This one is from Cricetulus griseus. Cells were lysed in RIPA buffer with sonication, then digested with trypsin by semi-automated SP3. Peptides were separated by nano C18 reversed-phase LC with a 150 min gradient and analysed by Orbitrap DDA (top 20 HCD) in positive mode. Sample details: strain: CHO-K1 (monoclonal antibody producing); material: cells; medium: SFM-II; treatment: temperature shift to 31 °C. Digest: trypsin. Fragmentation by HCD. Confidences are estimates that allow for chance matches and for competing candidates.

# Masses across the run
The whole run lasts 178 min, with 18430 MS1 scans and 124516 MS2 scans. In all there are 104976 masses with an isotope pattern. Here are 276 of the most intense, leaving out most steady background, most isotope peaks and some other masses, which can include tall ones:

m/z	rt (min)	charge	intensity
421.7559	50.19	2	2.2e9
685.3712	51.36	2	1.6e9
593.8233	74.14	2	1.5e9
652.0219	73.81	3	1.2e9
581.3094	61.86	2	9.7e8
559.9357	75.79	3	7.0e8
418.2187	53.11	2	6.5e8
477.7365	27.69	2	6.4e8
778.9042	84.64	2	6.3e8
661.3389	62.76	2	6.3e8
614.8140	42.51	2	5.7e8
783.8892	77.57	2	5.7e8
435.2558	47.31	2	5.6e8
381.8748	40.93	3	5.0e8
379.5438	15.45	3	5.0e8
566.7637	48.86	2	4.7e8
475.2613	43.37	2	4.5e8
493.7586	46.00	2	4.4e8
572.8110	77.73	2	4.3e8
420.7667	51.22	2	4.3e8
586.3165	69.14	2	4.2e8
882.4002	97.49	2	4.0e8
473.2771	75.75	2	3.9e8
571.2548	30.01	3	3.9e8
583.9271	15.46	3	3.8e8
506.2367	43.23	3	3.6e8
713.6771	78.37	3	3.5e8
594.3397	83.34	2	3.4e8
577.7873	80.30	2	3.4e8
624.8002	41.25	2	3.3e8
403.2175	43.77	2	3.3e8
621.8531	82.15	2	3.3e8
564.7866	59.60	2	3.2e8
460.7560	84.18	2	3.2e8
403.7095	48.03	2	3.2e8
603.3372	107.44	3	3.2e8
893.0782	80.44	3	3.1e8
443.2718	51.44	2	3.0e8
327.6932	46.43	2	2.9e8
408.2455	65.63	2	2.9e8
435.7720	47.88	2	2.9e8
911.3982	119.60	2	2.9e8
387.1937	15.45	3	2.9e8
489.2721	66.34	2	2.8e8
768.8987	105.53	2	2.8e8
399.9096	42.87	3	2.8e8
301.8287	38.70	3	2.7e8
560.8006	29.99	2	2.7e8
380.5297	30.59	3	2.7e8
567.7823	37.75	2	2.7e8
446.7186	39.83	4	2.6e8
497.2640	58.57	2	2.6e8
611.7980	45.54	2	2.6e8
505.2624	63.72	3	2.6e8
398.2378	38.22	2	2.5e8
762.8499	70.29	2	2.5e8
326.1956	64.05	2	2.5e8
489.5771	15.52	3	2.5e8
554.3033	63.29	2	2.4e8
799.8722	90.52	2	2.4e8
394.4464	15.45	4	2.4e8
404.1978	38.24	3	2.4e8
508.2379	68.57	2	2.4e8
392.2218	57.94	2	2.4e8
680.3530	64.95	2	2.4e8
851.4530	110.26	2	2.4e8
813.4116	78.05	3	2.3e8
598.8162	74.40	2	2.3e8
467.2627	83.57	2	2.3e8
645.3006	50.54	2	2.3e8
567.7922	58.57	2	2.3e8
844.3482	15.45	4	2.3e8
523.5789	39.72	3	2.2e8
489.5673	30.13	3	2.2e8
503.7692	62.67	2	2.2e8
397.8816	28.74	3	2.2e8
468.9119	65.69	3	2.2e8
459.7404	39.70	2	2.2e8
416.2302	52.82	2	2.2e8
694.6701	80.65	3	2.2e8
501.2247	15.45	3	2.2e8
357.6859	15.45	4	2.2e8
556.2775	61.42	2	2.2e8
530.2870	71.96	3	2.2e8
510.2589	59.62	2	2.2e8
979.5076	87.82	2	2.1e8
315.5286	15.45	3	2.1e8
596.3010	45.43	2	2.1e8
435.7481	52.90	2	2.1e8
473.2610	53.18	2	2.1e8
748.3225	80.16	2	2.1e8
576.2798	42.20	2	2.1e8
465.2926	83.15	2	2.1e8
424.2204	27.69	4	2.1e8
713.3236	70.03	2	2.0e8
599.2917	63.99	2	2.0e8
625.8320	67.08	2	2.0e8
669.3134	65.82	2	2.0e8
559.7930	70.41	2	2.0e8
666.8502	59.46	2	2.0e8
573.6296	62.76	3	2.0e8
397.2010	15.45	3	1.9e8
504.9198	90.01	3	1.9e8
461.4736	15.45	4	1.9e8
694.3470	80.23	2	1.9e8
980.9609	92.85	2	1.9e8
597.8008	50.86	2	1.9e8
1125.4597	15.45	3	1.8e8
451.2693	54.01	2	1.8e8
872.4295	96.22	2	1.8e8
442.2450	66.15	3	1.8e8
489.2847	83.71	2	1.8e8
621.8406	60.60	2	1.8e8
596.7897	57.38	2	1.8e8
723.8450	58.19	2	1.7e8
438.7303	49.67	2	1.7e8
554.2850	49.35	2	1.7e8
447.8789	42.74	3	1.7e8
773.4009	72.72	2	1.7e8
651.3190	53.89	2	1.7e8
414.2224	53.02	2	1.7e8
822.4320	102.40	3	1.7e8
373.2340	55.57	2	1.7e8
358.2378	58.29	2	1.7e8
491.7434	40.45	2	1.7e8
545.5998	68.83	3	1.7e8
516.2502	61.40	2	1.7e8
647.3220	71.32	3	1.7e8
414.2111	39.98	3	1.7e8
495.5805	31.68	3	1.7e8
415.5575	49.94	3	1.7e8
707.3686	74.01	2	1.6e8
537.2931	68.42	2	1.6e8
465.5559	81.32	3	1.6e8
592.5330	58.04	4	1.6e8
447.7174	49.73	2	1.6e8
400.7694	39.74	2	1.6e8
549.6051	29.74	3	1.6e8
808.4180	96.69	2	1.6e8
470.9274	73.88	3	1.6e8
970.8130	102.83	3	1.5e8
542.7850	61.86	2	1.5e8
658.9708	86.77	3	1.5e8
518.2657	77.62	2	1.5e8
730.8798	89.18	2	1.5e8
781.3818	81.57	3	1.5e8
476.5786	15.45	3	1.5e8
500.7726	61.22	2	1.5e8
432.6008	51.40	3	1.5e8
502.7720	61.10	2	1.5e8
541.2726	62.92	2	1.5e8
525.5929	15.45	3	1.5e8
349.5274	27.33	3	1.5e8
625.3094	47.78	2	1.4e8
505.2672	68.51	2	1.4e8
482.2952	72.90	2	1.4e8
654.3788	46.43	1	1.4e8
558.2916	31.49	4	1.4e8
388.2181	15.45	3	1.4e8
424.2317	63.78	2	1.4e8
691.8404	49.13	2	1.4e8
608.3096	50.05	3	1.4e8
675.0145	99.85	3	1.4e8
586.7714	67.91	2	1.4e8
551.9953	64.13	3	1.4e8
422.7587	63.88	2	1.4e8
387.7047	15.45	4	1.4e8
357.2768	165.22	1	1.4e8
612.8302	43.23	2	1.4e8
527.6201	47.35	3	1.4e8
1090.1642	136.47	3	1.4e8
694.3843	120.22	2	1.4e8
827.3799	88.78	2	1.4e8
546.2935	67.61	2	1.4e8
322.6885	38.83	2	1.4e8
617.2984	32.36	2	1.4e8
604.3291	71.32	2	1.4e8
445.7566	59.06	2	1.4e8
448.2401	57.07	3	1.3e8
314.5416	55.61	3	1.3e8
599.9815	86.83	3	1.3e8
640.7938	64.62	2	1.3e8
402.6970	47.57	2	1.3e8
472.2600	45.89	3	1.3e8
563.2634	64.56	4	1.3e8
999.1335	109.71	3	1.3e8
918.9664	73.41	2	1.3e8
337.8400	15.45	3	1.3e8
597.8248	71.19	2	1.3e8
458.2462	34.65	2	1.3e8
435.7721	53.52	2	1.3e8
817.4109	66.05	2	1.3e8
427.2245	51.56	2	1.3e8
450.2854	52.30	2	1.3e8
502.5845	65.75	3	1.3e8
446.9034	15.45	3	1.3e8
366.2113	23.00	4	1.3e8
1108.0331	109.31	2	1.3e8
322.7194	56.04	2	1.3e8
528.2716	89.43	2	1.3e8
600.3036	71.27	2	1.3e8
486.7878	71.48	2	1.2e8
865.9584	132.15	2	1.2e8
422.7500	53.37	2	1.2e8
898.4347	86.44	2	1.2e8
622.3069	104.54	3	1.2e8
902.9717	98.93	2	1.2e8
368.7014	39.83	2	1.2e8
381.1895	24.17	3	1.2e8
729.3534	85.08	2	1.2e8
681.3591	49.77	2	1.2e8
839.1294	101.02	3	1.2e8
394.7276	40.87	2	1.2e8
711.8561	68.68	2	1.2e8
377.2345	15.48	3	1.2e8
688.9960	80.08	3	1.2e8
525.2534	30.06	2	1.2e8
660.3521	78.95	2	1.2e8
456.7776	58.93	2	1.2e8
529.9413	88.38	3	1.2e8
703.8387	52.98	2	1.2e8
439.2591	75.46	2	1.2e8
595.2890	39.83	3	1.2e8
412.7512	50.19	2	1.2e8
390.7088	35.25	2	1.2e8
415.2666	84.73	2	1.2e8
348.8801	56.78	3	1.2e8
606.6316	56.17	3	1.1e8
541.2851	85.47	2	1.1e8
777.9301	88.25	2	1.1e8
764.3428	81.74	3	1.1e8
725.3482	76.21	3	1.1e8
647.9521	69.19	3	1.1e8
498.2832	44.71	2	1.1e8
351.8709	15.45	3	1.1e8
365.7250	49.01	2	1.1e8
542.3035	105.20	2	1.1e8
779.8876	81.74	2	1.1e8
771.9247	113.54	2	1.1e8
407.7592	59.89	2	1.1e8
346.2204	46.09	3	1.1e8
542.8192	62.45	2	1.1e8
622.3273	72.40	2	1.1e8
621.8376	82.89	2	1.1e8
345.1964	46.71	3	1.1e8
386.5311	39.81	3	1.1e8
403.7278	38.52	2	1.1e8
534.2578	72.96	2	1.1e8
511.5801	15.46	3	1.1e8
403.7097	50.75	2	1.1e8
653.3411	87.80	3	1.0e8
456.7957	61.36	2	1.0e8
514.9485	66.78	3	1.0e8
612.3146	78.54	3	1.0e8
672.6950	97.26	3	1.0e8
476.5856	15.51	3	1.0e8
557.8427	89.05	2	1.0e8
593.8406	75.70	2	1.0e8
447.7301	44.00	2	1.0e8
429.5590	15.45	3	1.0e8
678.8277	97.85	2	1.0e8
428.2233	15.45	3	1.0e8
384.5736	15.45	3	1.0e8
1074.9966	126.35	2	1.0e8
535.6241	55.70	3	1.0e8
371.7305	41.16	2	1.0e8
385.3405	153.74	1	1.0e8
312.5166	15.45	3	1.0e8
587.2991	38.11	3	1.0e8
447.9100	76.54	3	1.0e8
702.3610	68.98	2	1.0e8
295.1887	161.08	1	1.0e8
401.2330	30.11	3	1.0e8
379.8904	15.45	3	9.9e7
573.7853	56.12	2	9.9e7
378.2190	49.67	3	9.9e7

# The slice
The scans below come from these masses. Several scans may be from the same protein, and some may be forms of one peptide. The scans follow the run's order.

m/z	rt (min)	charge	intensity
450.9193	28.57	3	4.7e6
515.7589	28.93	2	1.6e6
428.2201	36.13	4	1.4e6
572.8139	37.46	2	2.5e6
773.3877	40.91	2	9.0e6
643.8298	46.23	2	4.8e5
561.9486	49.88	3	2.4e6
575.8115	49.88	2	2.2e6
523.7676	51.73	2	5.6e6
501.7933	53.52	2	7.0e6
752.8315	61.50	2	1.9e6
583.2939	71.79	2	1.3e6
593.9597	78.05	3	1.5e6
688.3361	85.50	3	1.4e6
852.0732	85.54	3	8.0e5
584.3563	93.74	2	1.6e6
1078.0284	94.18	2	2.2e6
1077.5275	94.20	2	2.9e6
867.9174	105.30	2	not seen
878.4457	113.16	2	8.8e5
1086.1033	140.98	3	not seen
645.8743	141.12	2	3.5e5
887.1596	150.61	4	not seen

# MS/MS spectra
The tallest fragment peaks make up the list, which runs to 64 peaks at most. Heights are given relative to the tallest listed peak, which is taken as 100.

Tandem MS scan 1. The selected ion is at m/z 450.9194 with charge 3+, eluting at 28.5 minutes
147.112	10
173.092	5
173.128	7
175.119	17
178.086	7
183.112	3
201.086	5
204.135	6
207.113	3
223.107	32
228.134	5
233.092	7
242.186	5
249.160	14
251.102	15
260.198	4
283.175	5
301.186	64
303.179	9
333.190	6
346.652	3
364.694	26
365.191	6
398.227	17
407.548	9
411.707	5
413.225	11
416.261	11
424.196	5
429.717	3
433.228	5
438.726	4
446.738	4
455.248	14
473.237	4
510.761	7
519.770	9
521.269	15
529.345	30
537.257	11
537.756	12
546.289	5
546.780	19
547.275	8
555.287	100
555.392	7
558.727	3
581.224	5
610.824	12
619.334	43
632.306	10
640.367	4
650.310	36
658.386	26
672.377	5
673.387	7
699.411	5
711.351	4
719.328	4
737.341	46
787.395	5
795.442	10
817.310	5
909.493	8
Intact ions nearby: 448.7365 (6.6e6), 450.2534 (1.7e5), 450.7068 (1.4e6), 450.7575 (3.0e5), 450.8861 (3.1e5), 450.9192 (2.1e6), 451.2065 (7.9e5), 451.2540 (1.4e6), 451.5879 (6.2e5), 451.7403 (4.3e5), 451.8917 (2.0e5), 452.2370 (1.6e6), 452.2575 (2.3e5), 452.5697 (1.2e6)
Matched peaks: {"y1+": 175.119, "y2+": 303.179, "y3+": 416.261, "y4+": 529.345, "y5+": 658.386, "y6+": 795.442, "y6++": 398.227, "y7+": 909.493, "y7++": 455.248, "y8++": 519.770, "y9++": 555.287, "y10++": 619.334, "y10+++": 413.225, "b2+": 242.186, "b7++": 411.707, "y7-NH3++": 446.738, "y8-H2O++": 510.761, "y9-NH3++": 546.780, "y10-NH3++": 610.824, "int(AE-CO)": 173.092, "int(AE)": 201.086}
Possible peptides:
#1 LKAENHELLQR	99%
Source protein: General vesicular transport factor p115 (Uso1, A0A9J7F096)

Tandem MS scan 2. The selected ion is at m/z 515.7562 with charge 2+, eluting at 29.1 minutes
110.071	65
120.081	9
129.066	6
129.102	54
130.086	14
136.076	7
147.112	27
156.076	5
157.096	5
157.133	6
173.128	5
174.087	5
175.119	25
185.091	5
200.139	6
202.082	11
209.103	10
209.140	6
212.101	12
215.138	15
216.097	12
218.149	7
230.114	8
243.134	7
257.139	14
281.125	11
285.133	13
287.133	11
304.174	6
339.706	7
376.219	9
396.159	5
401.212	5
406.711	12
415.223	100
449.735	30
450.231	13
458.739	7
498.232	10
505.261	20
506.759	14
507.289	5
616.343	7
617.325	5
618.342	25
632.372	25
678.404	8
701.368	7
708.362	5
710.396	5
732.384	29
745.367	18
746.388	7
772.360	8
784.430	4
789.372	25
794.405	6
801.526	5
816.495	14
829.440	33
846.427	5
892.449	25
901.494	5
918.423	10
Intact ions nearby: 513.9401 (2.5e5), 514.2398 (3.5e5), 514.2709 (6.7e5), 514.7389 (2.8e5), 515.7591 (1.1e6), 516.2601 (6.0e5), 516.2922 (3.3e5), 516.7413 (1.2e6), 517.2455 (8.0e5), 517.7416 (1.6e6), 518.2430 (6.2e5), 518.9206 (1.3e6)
Matched peaks: {"y1+": 147.112, "y2+": 218.149, "y4+": 376.219, "y5+": 505.261, "y6+": 618.342, "y7+": 732.384, "y8+": 829.440, "y8++": 415.223, "y9++": 458.739, "b3+": 202.082, "y1-H2O+": 129.102, "y1-NH3+": 130.086, "y2-H2O+": 200.139, "y8-NH3++": 406.711, "y9-H2O++": 449.735, "y9-NH3++": 450.231, "b4-H2O+": 281.125, "a3+": 174.087, "precursor-H2O++": 506.759, "int(SP-CO)": 157.096, "int(SP)": 185.091, "int(PN)": 212.101, "int(IE-CO)": 215.138, "int(SAA)": 230.114, "int(IE)": 243.134}
Possible peptides:
#1 GGSPNIESAAK	90%
Source protein: Guanine nucleotide-binding protein-like 3 (Gnl3, A0A3L7GUZ0)

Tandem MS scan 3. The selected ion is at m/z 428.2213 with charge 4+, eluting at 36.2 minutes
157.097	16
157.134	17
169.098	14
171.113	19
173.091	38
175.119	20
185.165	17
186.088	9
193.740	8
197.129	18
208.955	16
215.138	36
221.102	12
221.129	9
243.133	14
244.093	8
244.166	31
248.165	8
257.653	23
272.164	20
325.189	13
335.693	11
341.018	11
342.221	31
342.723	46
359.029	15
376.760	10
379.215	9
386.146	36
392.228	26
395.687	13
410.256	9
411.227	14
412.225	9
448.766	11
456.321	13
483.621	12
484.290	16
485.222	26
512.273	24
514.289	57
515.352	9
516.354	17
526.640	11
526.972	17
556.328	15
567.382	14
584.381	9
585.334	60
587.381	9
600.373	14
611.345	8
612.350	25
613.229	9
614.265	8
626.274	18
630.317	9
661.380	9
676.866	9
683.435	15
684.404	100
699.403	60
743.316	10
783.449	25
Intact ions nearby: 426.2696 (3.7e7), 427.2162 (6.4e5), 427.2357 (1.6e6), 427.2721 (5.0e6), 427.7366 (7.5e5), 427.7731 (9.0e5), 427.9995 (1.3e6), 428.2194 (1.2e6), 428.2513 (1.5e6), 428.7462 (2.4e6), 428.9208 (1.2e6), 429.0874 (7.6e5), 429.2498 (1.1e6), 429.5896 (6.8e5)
Matched peaks: {"y5+": 556.328, "y7+": 783.449, "y7++": 392.228, "y8++": 448.766, "y9++": 484.290, "b3+": 386.146, "b4+": 485.222, "b5+": 614.265, "b6+": 743.316}
Possible peptides:
#1 C(cam)PQVEEAIVQSGHKK	90%
Source protein: Guanine nucleotide-binding protein-like 3 (Gnl3, A0A3L7GUZ0)

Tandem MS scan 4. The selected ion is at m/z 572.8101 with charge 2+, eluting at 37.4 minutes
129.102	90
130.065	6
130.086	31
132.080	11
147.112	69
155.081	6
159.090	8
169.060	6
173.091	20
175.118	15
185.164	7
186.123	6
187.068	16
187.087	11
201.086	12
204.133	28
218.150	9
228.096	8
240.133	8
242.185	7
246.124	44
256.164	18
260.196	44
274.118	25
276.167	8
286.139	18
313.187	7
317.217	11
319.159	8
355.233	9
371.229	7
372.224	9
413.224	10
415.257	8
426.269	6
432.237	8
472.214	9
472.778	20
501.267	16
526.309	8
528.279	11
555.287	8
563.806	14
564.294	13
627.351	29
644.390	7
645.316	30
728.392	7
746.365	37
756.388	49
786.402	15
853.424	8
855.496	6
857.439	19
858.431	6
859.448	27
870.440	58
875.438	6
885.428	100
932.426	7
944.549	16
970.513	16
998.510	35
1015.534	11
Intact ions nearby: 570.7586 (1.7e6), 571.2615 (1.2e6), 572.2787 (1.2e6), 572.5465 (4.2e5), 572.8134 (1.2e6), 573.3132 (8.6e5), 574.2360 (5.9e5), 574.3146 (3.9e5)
Matched peaks: {"y1+": 147.112, "y2+": 260.196, "y7+": 875.438, "b4+": 528.279, "b5+": 627.351, "b6+": 756.388, "b7+": 885.428, "b8+": 998.510, "y1-H2O+": 129.102, "y1-NH3+": 130.086, "y2-H2O+": 242.185, "y3-H2O+": 371.229, "y6-H2O+": 728.392, "y7-H2O+": 857.439, "a8+": 970.513, "precursor-H2O++": 563.806, "precursor-NH3++": 564.294}
Possible peptides:
#1 LREEVEELK	99%
Source protein: General vesicular transport factor p115 (Uso1, A0A9J7F096)
Another precursor seems to contribute: EGVLTGSPEQK, charge 2, m/z 572.79; its peaks: b3+ 286.139, y4+ 501.267, y6+ 645.316, y7+ 746.365, y8+ 859.448, y10+ 1015.534

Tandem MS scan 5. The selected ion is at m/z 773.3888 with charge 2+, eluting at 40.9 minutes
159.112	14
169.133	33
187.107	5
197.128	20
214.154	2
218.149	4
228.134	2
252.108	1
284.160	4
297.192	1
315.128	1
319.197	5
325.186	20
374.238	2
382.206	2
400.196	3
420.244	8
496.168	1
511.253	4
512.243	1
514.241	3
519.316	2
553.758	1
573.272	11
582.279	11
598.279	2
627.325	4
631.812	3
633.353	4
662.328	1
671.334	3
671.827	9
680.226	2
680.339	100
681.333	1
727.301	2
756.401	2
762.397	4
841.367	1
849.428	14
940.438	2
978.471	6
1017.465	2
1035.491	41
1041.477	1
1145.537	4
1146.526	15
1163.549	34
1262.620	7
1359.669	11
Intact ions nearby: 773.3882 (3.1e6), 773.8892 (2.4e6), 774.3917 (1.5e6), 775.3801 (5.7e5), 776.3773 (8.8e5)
Matched peaks: {"y2+": 218.149, "y3+": 319.197, "y4+": 420.244, "y5+": 519.316, "y6+": 633.353, "y7+": 762.397, "y8+": 849.428, "y9+": 978.471, "y10+": 1035.491, "y11+": 1163.549, "y11++": 582.279, "y12+": 1262.620, "y12++": 631.812, "y13+": 1359.669, "y13++": 680.339, "b2+": 187.107, "b3+": 284.160, "y11-H2O+": 1145.537, "y11-NH3+": 1146.526, "y11-H2O++": 573.272, "y13-H2O++": 671.334, "y13-NH3++": 671.827, "a2+": 159.112, "int(VP-CO)": 169.133, "int(VP)": 197.128, "int(VQ)": 228.134, "int(QGE)": 315.128, "int(PVQ)": 325.186, "int(PVQG)": 382.206, "int(PVQGE)": 511.253, "int(PVQGES)": 598.279}
Possible peptides:
#1 SVPVQGESENVTTAK	99%
Source protein: General vesicular transport factor p115 (Uso1, A0A9J7F096)

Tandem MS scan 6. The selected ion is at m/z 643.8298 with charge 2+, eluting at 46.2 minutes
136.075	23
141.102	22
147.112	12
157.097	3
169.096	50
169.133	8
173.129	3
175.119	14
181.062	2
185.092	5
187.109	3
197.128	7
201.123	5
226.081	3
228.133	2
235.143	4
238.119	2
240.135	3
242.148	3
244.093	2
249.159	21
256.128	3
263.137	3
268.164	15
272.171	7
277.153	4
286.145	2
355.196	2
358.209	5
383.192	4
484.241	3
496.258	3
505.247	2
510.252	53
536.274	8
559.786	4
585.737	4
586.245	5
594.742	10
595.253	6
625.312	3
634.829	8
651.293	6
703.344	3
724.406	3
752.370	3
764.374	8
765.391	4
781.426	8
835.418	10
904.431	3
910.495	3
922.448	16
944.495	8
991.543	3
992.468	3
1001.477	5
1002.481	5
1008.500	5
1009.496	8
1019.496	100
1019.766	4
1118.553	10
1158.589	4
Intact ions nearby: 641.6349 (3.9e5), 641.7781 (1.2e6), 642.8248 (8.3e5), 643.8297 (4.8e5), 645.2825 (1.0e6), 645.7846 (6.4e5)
Matched peaks: {"y1+": 147.112, "y6+": 651.293, "y7+": 764.374, "y8+": 835.418, "y9+": 922.448, "y10+": 1019.496, "y10++": 510.252, "y11+": 1118.553, "y11++": 559.786, "b2+": 169.096, "b3+": 268.164, "y9-H2O+": 904.431, "y10-H2O+": 1001.477, "y10-NH3+": 1002.481, "a2+": 141.102, "precursor-H2O++": 634.829, "int(PS-CO)": 157.097, "int(PV-CO)": 169.133, "int(PS)": 185.092, "int(PV)": 197.128, "int(PSA-H2O)": 238.119, "int(PSA)": 256.128, "int(VPSA)": 355.196, "int(PSALD)": 484.241}
Possible peptides:
#1 APVPSALDTNSSK	99%
Source protein: Galectin-3-binding protein (Lgals3bp, G3H3E4)
Another precursor seems to contribute: QDVYGPQPQVR, charge 2, m/z 643.82; its peaks: y1+ 175.119, b2+ 244.093, y6+ 724.406, y7+ 781.426, y8+ 944.495, y10+ 1158.589

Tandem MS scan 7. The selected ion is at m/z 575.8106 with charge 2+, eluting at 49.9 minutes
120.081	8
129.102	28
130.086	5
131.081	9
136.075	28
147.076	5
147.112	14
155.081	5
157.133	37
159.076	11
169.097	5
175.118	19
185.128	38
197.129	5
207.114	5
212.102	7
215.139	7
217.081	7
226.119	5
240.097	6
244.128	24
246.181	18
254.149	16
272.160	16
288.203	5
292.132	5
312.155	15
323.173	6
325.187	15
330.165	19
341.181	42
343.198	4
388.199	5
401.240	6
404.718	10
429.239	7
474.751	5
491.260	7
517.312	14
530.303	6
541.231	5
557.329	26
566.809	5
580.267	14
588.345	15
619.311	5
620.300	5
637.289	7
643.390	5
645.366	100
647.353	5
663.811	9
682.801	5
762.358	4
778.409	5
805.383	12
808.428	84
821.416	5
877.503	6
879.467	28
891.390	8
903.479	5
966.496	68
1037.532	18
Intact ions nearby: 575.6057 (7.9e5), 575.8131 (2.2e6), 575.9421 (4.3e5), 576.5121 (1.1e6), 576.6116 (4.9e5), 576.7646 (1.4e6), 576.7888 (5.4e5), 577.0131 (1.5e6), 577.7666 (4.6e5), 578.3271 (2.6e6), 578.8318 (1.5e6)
Matched peaks: {"y1+": 175.118, "y2+": 288.203, "y4+": 517.312, "y5+": 588.345, "y6+": 645.366, "y7+": 808.428, "y7++": 404.718, "y8+": 879.467, "y9+": 966.496, "y10+": 1037.532, "b2+": 185.128, "b3+": 272.160, "b4+": 343.198, "y9-H2O++": 474.751, "b3-H2O+": 254.149, "b4-H2O+": 325.187, "a2+": 157.133, "precursor-H2O++": 566.809, "int(AS-CO)": 131.081, "int(AS)": 159.076, "immonium Y": 136.075}
Possible peptides:
#1 LASAYGATQLR	99%
Source protein: Galectin-3-binding protein (Lgals3bp, G3H3E4)

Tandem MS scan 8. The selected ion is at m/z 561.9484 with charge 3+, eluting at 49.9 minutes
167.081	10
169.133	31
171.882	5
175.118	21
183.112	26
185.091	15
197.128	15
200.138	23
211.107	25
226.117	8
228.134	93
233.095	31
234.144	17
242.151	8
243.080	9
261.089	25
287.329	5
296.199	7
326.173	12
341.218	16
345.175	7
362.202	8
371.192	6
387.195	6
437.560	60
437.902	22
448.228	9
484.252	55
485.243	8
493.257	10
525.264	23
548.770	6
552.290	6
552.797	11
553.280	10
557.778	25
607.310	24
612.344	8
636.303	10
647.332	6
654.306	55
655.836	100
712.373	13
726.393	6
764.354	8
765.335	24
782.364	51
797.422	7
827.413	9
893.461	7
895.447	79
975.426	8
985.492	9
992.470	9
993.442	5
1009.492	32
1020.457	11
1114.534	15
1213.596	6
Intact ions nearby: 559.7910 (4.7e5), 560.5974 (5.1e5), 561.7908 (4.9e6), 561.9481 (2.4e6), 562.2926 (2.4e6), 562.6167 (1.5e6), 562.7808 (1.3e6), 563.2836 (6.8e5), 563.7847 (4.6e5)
Matched peaks: {"y1+": 175.118, "y3+": 387.195, "y4+": 484.252, "y5+": 612.344, "y6+": 726.393, "y7+": 797.422, "y9+": 985.492, "y9++": 493.257, "y10+": 1114.534, "y10++": 557.778, "y11+": 1213.596, "y11++": 607.310, "y12++": 655.836, "y12+++": 437.560, "y13++": 712.373, "b2+": 261.089, "y10-H2O++": 548.770, "y12-NH3++": 647.332, "b2-H2O+": 243.080, "b5-H2O+": 552.290, "a2+": 233.095}
Possible peptides:
#1 EMLPVESTANKPPDR	99%
Source protein: Guanine nucleotide-binding protein-like 3 (Gnl3, A0A3L7GUZ0)

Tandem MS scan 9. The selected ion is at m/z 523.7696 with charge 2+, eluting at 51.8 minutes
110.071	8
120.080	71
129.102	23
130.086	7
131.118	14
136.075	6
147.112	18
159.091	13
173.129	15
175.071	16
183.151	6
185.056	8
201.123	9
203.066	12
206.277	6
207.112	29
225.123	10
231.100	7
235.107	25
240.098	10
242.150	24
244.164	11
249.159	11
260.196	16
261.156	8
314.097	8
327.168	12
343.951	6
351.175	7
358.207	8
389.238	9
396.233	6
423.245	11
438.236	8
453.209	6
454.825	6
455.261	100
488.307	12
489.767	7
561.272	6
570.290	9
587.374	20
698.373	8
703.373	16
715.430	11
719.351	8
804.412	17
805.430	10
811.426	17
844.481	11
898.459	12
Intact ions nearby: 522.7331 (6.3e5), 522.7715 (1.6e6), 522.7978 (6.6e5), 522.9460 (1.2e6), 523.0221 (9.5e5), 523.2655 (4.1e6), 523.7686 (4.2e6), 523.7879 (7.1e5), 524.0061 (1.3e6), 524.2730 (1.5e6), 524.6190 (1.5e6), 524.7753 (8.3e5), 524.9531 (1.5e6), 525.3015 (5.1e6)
Matched peaks: {"y1+": 147.112, "y2+": 260.196, "y3+": 389.238, "y4+": 488.307, "y5+": 587.374, "y6+": 715.430, "y7+": 844.481, "b2+": 203.066, "y1-H2O+": 129.102, "y1-NH3+": 130.086, "b2-H2O+": 185.056, "b3-H2O+": 314.097, "a2+": 175.071}
Possible peptides:
#1 DSEQVVELK	99%
Source protein: General vesicular transport factor p115 (Uso1, A0A9J7F096)

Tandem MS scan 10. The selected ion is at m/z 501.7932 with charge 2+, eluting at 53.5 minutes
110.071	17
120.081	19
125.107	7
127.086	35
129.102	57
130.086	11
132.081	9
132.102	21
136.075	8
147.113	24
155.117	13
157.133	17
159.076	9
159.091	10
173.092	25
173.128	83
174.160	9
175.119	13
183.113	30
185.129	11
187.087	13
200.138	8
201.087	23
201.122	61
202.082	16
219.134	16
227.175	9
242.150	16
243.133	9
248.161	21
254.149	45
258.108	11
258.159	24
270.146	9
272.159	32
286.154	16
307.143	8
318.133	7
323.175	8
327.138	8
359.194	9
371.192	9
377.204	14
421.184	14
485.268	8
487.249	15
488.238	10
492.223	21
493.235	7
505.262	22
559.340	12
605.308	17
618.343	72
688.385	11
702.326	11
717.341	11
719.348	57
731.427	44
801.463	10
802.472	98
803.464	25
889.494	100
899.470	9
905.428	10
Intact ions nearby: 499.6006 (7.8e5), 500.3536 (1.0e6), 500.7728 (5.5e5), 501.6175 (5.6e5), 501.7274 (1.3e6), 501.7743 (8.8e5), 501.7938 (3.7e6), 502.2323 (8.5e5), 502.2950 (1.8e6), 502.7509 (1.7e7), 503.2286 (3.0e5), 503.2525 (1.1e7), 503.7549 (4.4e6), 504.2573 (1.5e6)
Matched peaks: {"y1+": 147.113, "y2+": 248.161, "y3+": 377.204, "y4+": 505.262, "y5+": 618.343, "y6+": 731.427, "y7+": 802.472, "y8+": 889.494, "b2+": 201.122, "b3+": 272.159, "y1-H2O+": 129.102, "y1-NH3+": 130.086, "y3-H2O+": 359.194, "y4-H2O+": 487.249, "y4-NH3+": 488.238, "b2-H2O+": 183.113, "b3-H2O+": 254.149, "a2+": 173.128, "int(AL-CO)": 157.133, "int(SA)": 159.076, "int(AL)": 185.129, "int(LL)": 227.175, "int(LQ)": 242.150, "int(QE)": 258.108, "int(LQE)": 371.192}
Possible peptides:
#1 LSALLQETK	99%
Source protein: General vesicular transport factor p115 (Uso1, A0A9J7F096)
Another precursor seems to contribute: VWNLANC(cam)K, charge 2, m/z 502.75; its peaks: b2+ 286.154, y2+ 307.143, y3+ 421.184, y4+ 492.223, y5+ 605.308, y6+ 719.348, y7+ 905.428

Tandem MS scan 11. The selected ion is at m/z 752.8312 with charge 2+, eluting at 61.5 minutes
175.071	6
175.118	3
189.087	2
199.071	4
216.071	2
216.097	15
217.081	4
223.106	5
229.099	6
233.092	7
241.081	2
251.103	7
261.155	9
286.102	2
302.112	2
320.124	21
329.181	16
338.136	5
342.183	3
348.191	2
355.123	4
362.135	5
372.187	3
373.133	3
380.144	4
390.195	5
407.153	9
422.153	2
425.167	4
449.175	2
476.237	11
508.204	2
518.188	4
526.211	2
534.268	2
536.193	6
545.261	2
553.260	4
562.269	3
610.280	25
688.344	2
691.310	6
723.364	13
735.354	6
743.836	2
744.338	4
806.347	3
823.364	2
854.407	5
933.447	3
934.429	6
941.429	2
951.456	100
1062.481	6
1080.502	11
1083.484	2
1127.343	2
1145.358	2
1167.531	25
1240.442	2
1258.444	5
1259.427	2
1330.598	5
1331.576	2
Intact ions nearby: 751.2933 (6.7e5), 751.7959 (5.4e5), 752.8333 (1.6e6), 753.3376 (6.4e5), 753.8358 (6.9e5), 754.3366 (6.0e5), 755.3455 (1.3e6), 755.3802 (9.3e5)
Matched peaks: {"y2+": 261.155, "y3+": 390.195, "y4+": 553.260, "y5+": 610.280, "y6+": 723.364, "y7+": 854.407, "y8+": 951.456, "y8++": 476.237, "y9+": 1080.502, "y10+": 1167.531, "y11+": 1330.598, "b2+": 175.071, "b3+": 338.136, "b4+": 425.167, "y3-H2O+": 372.187, "y8-H2O+": 933.447, "y8-NH3+": 934.429, "y9-H2O+": 1062.481, "b3-H2O+": 320.124, "b4-H2O+": 407.153, "b5-H2O+": 536.193, "precursor-H2O++": 743.836, "int(SE-CO)": 189.087, "int(SE-H2O)": 199.071, "int(SE)": 217.081, "int(SY-CO)": 223.106, "int(PM)": 229.099, "int(SY-H2O)": 233.092, "int(SY)": 251.103, "int(PMI)": 342.183, "int(YSE-H2O)": 362.135, "int(YSE)": 380.144, "int(PMIGY)": 562.269, "int(PMIGYE)": 691.310}
Possible peptides:
#1 SSYSEPMIGYENK	99%
Source protein: Galectin-3-binding protein (Lgals3bp, G3H3E4)

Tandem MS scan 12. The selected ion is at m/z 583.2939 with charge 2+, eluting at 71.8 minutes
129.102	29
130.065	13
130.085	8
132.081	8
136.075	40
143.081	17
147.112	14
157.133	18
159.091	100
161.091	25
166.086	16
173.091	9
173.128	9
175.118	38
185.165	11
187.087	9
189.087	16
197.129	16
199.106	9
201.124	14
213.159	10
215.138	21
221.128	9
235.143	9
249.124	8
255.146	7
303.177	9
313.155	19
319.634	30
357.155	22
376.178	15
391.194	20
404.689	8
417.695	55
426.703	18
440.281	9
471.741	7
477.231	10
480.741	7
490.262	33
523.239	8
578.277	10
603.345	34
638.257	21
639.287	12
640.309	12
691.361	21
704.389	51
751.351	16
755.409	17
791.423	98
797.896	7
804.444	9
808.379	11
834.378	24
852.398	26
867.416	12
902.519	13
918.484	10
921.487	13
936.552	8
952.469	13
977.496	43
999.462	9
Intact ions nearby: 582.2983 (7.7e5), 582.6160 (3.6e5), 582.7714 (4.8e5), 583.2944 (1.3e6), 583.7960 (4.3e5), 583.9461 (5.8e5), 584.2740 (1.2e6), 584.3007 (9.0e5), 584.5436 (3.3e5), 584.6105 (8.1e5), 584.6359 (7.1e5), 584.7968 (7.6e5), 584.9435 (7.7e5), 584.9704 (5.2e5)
Matched peaks: {"y1+": 175.118, "y3+": 391.194, "y4+": 490.262, "y5+": 603.345, "y6+": 704.389, "y7+": 791.423, "y8+": 977.496, "b2+": 189.087, "y8-NH3++": 480.741, "b3-H2O+": 357.155, "a2+": 161.091, "immonium W": 159.091}
Possible peptides:
#1 STWSTLVTDR	99%
Source protein: Galectin-3-binding protein (Lgals3bp, G3H3E4)

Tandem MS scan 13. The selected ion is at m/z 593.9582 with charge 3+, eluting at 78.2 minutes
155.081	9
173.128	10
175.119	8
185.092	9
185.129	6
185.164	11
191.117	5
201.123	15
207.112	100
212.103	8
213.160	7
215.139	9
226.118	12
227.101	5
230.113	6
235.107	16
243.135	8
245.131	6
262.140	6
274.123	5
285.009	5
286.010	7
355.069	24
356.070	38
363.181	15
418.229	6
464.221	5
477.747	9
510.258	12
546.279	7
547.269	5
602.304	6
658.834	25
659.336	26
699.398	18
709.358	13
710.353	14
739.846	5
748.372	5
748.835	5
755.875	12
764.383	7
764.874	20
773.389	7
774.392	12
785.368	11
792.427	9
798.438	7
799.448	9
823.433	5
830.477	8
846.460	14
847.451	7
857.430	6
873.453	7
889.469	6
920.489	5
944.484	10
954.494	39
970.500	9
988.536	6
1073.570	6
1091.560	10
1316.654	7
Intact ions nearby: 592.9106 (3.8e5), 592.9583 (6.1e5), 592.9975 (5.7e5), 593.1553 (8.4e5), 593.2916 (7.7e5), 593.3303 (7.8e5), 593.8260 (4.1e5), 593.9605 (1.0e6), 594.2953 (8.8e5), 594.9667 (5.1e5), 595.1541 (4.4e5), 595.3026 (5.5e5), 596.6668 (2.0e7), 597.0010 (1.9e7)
Matched peaks: {"y2+": 262.140, "y3+": 363.181, "y4+": 510.258, "y7+": 857.430, "y8+": 954.494, "y8++": 477.747, "y9+": 1091.560, "y9++": 546.279, "y11+": 1316.654, "y11++": 658.834, "y13++": 773.389, "b2+": 235.107, "b4+": 464.221, "b12++": 709.358, "y13-H2O++": 764.383, "y13-NH3++": 764.874, "a2+": 207.112, "int(PS)": 185.092, "int(QT-H2O)": 212.103, "int(PQ)": 226.118, "int(QT)": 230.113, "y11++ isotope": 659.336}
Possible peptides:
#1 SFQTPQHPSFLFTDK	99%
Source protein: Galectin-3-binding protein (Lgals3bp, G3H3E4)

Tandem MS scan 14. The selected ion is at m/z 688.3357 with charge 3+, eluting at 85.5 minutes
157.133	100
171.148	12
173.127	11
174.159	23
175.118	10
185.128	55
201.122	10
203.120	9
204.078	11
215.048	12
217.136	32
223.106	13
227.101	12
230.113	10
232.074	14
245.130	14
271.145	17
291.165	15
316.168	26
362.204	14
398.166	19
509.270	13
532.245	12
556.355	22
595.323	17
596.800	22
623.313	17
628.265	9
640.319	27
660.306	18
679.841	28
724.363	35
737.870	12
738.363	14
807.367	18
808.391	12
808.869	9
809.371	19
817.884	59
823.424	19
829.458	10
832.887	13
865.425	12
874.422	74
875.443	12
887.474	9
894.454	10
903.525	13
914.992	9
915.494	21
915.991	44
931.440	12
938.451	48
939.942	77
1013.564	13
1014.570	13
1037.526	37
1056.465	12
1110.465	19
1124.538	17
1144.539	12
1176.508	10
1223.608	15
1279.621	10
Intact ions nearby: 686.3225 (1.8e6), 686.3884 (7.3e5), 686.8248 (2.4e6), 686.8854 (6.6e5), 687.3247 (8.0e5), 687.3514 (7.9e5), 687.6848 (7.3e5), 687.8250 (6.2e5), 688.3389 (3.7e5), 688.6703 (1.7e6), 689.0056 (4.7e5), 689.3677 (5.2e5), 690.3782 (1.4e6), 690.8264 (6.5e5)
Matched peaks: {"y3+": 291.165, "y4+": 362.204, "y5+": 509.270, "y6+": 623.313, "y7+": 724.363, "y8+": 823.424, "y9+": 938.451, "y10+": 1037.526, "y12+": 1223.608, "y15++": 737.870, "y16++": 817.884, "y17++": 874.422, "y18++": 939.942, "b2+": 185.128, "b3+": 316.168, "y16-H2O++": 808.869, "y16-NH3++": 809.371, "y17-H2O++": 865.425, "y18-NH3++": 931.440, "a2+": 157.133, "int(VT-CO)": 173.127, "int(VT)": 201.122, "int(LM-CO)": 217.136, "int(LM)": 245.130}
Possible peptides:
#1 ALMLC(cam)GGHSVVDVTNFAGSK	99%
Source protein: Galectin-3-binding protein (Lgals3bp, G3H3E4)

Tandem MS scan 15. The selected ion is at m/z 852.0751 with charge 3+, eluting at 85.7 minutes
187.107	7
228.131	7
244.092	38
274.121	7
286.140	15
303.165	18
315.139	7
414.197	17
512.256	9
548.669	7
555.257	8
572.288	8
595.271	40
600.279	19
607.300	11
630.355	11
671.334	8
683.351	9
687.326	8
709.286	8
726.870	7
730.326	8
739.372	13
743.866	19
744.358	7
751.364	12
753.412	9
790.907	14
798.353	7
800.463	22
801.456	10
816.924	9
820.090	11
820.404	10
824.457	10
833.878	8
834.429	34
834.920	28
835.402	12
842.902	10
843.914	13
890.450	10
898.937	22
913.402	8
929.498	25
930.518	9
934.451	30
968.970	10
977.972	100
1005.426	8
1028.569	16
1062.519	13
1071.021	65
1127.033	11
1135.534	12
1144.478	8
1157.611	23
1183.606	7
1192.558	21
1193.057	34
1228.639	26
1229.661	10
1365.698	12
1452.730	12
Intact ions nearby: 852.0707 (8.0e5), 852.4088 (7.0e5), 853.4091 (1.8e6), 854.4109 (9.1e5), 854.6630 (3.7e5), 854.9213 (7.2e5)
Matched peaks: {"y5+": 630.355, "y7+": 800.463, "y8+": 929.498, "y9+": 1028.569, "y10+": 1157.611, "y11+": 1228.639, "y12+": 1365.698, "y12++": 683.351, "y13+": 1452.730, "y13++": 726.870, "y15++": 790.907, "y16++": 834.429, "y17++": 898.937, "y18++": 934.451, "y19++": 977.972, "y20++": 1071.021, "y22++": 1192.558, "b3+": 286.140, "b4+": 414.197, "b5+": 600.279, "y19-H2O++": 968.970, "y20-NH3++": 1062.519, "int(DQ)": 244.092, "y22++ isotope": 1193.057}
Possible peptides:
#1 AVDQWSAESGASHAEVEGLVEQVR	99%
Source protein: Galectin-3-binding protein (Lgals3bp, G3H3E4)

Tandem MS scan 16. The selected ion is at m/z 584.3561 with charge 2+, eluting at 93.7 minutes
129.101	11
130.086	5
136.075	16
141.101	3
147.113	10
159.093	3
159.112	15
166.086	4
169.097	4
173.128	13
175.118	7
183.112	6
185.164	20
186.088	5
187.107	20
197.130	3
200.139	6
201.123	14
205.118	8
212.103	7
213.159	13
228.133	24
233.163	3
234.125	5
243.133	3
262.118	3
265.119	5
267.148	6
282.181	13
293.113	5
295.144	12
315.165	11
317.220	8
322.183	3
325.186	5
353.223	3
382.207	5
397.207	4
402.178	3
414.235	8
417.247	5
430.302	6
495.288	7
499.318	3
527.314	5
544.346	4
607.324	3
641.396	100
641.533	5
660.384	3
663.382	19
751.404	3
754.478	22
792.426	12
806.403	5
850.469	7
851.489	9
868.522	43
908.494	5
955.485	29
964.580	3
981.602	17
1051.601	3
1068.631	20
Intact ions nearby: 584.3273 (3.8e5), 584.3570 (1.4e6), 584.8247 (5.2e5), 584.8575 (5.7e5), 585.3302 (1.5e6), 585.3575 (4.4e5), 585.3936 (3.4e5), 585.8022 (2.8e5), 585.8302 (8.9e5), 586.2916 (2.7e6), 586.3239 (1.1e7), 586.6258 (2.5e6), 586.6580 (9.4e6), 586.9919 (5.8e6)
Matched peaks: {"y1+": 147.113, "y3+": 317.220, "y4+": 430.302, "y5+": 544.346, "y6+": 641.396, "y7+": 754.478, "y8+": 868.522, "y9+": 981.602, "y10+": 1068.631, "b2+": 187.107, "b4+": 414.235, "b5+": 527.314, "b8+": 851.489, "y1-H2O+": 129.101, "y1-NH3+": 130.086, "y9-NH3+": 964.580, "y10-NH3+": 1051.601, "b2-H2O+": 169.097, "b3-H2O+": 282.181, "b4-NH3+": 397.207, "a2+": 159.112, "int(SL-CO)": 173.128, "int(SL-H2O)": 183.112, "int(LN-CO)": 200.139, "int(SL)": 201.123, "int(PN)": 212.103, "int(LN)": 228.133, "int(SLN)": 315.165, "int(NLP)": 325.186, "int(PNIG)": 382.207, "int(PNIGI)": 495.288}
Possible peptides:
#1 VSLNLPNIGIK	99%
Source protein: Mevalonate kinase (H671_4g13275, A0A061I7F9)
Another precursor seems to contribute: VLYEFVLER, charge 2, m/z 584.32; its peaks: y1+ 175.118, b2+ 213.159, y3+ 417.247, y5+ 663.382, b6+ 751.404, y6+ 792.426, y7+ 955.485

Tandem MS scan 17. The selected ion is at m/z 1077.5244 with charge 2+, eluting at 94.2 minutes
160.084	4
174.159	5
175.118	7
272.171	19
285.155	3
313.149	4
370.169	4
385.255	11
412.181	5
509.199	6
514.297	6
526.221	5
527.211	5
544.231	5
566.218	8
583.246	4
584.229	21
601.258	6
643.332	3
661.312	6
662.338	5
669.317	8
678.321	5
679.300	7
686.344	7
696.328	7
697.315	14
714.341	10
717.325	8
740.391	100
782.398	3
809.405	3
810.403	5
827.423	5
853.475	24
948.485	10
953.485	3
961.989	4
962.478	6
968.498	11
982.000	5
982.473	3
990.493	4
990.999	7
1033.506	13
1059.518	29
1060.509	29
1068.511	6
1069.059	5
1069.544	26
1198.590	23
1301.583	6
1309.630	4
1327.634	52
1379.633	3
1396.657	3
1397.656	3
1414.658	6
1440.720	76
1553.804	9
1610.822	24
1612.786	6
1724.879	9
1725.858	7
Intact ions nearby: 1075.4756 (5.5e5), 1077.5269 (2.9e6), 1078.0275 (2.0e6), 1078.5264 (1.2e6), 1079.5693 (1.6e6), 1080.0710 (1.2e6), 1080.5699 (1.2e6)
Matched peaks: {"y1+": 175.118, "y2+": 272.171, "y3+": 385.255, "y4+": 514.297, "y5+": 643.332, "y6+": 740.391, "y7+": 853.475, "y8+": 968.498, "y9+": 1069.544, "y10+": 1198.590, "y11+": 1327.634, "y12+": 1440.720, "y13+": 1553.804, "y14+": 1610.822, "y15+": 1724.879, "y17++": 961.989, "y18++": 990.493, "b6+": 544.231, "b7+": 601.258, "b8+": 714.341, "b9+": 827.423, "b13+": 1301.583, "b14+": 1414.658, "y11-H2O+": 1309.630, "y17-NH3++": 953.485, "b5-H2O+": 412.181, "b6-H2O+": 526.221, "b6-NH3+": 527.211, "b7-H2O+": 583.246, "b7-NH3+": 584.229, "b8-H2O+": 696.328, "b8-NH3+": 697.315, "b9-H2O+": 809.405, "b9-NH3+": 810.403, "b14-H2O+": 1396.657, "b14-NH3+": 1397.656, "a8+": 686.344, "precursor-H2O++": 1068.511, "int(NGI)": 285.155, "int(PTN)": 313.149, "int(GPTN)": 370.169, "y18++ isotope": 990.999}
Possible peptides:
#1 SSGPTNGIIEETDIPEELPR	99%
Source protein: Guanine nucleotide-binding protein-like 3 (Gnl3, A0A3L7GUZ0)

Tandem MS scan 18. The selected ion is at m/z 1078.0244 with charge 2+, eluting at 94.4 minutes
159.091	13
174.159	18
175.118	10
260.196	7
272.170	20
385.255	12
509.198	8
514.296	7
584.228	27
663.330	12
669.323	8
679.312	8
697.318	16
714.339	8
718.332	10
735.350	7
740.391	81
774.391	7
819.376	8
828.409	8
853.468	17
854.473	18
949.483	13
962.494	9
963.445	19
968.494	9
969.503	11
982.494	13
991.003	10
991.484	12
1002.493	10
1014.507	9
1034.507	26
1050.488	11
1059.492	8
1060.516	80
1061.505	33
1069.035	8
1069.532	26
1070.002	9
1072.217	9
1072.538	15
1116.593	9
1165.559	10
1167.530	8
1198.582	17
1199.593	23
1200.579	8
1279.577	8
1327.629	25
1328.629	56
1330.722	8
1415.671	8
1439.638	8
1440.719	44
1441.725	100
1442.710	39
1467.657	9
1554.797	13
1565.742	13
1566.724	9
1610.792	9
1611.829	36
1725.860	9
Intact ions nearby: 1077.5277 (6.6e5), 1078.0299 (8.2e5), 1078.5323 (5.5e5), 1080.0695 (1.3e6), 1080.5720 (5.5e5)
Compared with scan 17, the neutral mass is about 1.00 Da heavier. Shared peaks include that scan's y4+, y6+, y7+, y8+, y9+, y10+, y11+ and y12+. Moved by the same mass, divided by the ion's charge: that scan's b9+ to 828.409, b14+ to 1415.671, y15+ to 1725.860, y17++ to 962.494, y18++ to 991.003.
Matched peaks: {"y1+": 175.118, "y2+": 272.170, "y3+": 385.255, "y4+": 514.296, "y6+": 740.391, "y7+": 853.468, "y8+": 968.494, "y9+": 1069.532, "y10+": 1198.582, "y11+": 1327.629, "y12+": 1440.719, "y15+": 1725.860, "y17++": 962.494, "y18++": 991.003, "y19++": 1034.507, "b9+": 828.409, "b14+": 1415.671, "y18-NH3++": 982.494, "b7-H2O+": 584.228, "b8-H2O+": 697.318, "precursor-H2O++": 1069.035, "y7+ isotope": 854.473, "y8+ isotope": 969.503, "y10+ isotope": 1199.593}
Possible peptides:
#1 SSGPTN(deam)GIIEETDIPEELPR	55%
Source protein: Guanine nucleotide-binding protein-like 3 (Gnl3, A0A3L7GUZ0), if the peptide is right

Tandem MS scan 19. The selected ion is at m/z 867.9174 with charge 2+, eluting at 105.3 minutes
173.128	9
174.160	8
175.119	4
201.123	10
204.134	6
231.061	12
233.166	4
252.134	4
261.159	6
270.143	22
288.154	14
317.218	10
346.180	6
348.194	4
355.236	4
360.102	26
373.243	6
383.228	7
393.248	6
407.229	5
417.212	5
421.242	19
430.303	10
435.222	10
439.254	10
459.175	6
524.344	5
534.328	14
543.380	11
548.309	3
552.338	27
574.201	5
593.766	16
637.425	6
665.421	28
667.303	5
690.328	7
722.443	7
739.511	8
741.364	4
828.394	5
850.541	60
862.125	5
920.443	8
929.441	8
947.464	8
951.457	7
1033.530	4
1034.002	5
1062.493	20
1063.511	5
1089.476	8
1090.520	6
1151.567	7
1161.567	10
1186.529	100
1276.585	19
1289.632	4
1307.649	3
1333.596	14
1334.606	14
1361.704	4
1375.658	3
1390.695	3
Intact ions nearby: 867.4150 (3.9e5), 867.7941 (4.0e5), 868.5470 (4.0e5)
Matched peaks: {"y1+": 175.119, "y7+": 741.364, "y8+": 828.394, "y9+": 929.441, "y10+": 1089.476, "y11+": 1186.529, "y11++": 593.766, "y12+": 1333.596, "y12++": 667.303, "b2+": 201.123, "b3+": 288.154, "b5+": 548.309, "b3-H2O+": 270.143, "b4-H2O+": 383.228, "a2+": 173.128, "int(SSLF)": 435.222, "y12+ isotope": 1334.606}
Possible peptides:
#1 ISSLFPC(cam)TSGAFSGFR isolated at M+1	99%
Source protein: Galectin-3-binding protein (Lgals3bp, G3H3E4)

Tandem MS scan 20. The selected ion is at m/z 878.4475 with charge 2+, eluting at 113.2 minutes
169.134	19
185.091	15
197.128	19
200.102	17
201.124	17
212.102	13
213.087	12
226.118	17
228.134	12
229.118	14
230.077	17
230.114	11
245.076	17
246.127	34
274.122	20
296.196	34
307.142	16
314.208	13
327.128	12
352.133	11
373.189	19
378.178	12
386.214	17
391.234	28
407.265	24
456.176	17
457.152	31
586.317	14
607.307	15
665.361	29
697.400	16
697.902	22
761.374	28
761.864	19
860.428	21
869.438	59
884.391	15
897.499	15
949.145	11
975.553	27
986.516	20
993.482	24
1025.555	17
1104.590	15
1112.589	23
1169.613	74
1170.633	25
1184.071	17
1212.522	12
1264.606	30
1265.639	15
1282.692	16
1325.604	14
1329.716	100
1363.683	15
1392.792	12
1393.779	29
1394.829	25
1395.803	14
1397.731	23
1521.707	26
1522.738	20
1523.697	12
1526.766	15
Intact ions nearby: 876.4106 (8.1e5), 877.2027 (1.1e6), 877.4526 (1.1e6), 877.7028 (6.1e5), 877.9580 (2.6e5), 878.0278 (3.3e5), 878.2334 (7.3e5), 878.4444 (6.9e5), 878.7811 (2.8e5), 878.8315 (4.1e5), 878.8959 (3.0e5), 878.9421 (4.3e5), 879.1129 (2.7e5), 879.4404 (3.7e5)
Matched peaks: {"y3+": 407.265, "y7+": 897.499, "y8+": 1025.555, "y9+": 1112.589, "y10+": 1169.613, "y11+": 1282.692, "y12+": 1397.731, "y13+": 1526.766, "b2+": 230.114, "b2-H2O+": 212.102, "b2-NH3+": 213.087, "b4-H2O+": 456.176, "b4-NH3+": 457.152, "precursor-H2O++": 869.438}
Possible peptides:
#1 QTEDLGSQFTEIFIK	90%
Source protein: General vesicular transport factor p115 (Uso1, A0A9J7F096)
Another precursor seems to contribute: C(cam)IVVEEGKEILVGDVGDTITDPFK, charge 3, m/z 878.44; its peaks: b2+ 274.122, b3+ 373.189, y3+ 391.234, y5+ 607.307, y9+ 993.482, y12+ 1264.606

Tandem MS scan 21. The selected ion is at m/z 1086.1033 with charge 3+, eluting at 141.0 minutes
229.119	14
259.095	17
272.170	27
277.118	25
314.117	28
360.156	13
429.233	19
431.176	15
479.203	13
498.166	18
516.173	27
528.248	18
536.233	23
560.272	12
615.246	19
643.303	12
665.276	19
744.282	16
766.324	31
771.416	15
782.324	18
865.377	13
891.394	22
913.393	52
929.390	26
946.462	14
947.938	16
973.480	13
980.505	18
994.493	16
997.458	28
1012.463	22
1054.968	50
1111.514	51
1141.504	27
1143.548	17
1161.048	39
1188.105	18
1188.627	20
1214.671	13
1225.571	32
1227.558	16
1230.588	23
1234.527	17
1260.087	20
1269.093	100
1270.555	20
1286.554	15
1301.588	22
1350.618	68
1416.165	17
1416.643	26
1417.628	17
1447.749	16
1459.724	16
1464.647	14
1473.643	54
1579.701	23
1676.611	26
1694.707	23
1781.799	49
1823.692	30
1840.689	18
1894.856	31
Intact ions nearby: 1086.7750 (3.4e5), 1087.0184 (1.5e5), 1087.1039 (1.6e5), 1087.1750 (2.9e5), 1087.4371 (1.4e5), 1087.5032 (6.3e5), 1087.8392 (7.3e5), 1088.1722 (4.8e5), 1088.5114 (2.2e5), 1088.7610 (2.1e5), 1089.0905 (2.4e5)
Matched peaks: {"y4+": 536.233, "y5+": 665.276, "y6+": 766.324, "y7+": 913.393, "y8+": 1012.463, "y9+": 1141.504, "y10+": 1270.555, "y11+": 1417.628, "b3+": 314.117, "b5+": 516.173, "b6+": 615.246, "b7+": 744.282, "b5-H2O+": 498.166, "int(SDVE)": 431.176}
Possible peptides:
#1 C(pyrocam)AVSDVEM(ox)QEHYDEFFEEVFTEMEEK	40%
Source protein: Splicing factor U2AF 35 kDa subunit isoform X4 (U2af1, A0A8C2LDR2), if the peptide is right

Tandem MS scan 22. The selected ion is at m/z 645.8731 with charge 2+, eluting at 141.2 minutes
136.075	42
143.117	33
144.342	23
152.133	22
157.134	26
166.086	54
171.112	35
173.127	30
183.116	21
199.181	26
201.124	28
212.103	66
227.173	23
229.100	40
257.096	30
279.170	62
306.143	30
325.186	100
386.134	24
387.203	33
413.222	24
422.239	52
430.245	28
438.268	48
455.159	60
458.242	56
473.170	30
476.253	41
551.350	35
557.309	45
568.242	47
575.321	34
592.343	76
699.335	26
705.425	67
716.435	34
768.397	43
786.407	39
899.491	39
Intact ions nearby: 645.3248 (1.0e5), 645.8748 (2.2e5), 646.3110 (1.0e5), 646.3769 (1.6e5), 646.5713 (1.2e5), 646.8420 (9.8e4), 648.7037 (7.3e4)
Matched peaks: {"y1+": 166.086, "y2+": 279.170, "y6+": 716.435, "b3+": 306.143, "b5+": 476.253, "b6+": 575.321, "b8+": 786.407, "b9+": 899.491, "b4-H2O+": 387.203, "b5-H2O+": 458.242, "b6-H2O+": 557.309, "b8-H2O+": 768.397, "int(PNI)": 325.186, "int(PNIL)": 438.268, "int(PNILL)": 551.350}
Possible peptides:
#1 FGTVAVPNILLF	99%
Source protein: Thioredoxin domain-containing protein 15 isoform X2 (Txndc15, A0A9J7FSC5)

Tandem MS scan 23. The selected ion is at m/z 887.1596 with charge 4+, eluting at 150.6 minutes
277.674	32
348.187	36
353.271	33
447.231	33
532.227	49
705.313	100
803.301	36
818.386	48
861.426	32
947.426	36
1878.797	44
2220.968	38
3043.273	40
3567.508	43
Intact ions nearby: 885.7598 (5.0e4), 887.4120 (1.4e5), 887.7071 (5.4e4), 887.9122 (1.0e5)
Matched peaks: {"y4+": 447.231, "y6+": 705.313, "y7+": 818.386, "y8+": 947.426, "b5+": 532.227, "int(IAY)": 348.187}
Possible peptides:
#1 SDSEIIAYALDTLYNIISNDEEEEIEENSAR	60%
Source protein: General vesicular transport factor p115 (Uso1, A0A9J7F096), if the peptide is right

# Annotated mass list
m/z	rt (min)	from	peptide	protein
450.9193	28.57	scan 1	LKAENHELLQR	Uso1
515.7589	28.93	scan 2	GGSPNIESAAK	Gnl3
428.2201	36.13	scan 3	C(cam)PQVEEAIVQSGHKK	Gnl3
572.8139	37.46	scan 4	LREEVEELK	Uso1
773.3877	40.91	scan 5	SVPVQGESENVTTAK	Uso1
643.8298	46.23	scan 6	APVPSALDTNSSK	Lgals3bp
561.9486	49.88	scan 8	EMLPVESTANKPPDR	Gnl3
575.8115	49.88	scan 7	LASAYGATQLR	Lgals3bp
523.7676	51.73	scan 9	DSEQVVELK	Uso1
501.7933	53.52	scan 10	LSALLQETK	Uso1
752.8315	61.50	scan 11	SSYSEPMIGYENK	Lgals3bp
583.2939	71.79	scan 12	STWSTLVTDR	Lgals3bp
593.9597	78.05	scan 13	SFQTPQHPSFLFTDK	Lgals3bp
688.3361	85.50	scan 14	ALMLC(cam)GGHSVVDVTNFAGSK	Lgals3bp
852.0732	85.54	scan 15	AVDQWSAESGASHAEVEGLVEQVR	Lgals3bp
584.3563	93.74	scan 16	VSLNLPNIGIK	Mevalonate kinase (A0A061I7F9)
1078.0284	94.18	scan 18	SSGPTN(deam)GIIEETDIPEELPR (uncertain)	Gnl3, if the peptide is right
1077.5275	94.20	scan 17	SSGPTNGIIEETDIPEELPR	Gnl3
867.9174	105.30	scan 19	ISSLFPC(cam)TSGAFSGFR isolated at M+1	Lgals3bp
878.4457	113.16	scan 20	QTEDLGSQFTEIFIK	Uso1
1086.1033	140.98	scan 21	C(pyrocam)AVSDVEM(ox)QEHYDEFFEEVFTEMEEK (only a guess)	U2af1, if the peptide is right
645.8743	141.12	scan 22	FGTVAVPNILLF	Txndc15
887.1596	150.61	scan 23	SDSEIIAYALDTLYNIISNDEEEEIEENSAR (uncertain)	Uso1, if the peptide is right

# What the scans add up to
- Scans 1, 4, 5, 9, 10 and 20: 6 peptides of General vesicular transport factor p115 (Uso1, A0A9J7F096). These scans cover residues 105-119, 742-750, 790-798, 818-828, 835-849 and 857-865 of its 966 residues. Scan 23 may belong here too.
- Scans 2, 3, 8 and 17: 4 peptides of Guanine nucleotide-binding protein-like 3 (Gnl3, A0A3L7GUZ0). These scans cover residues 156-170, 373-383, 450-469 and 500-514 of its 535 residues. Scan 18 may belong here too.
- Scans 6, 7, 11, 12, 13, 14, 15 and 19: 8 peptides of Galectin-3-binding protein (Lgals3bp, G3H3E4). These scans cover residues 230-240, 324-347, 412-421, 449-463 and 498-559 of its 574 residues.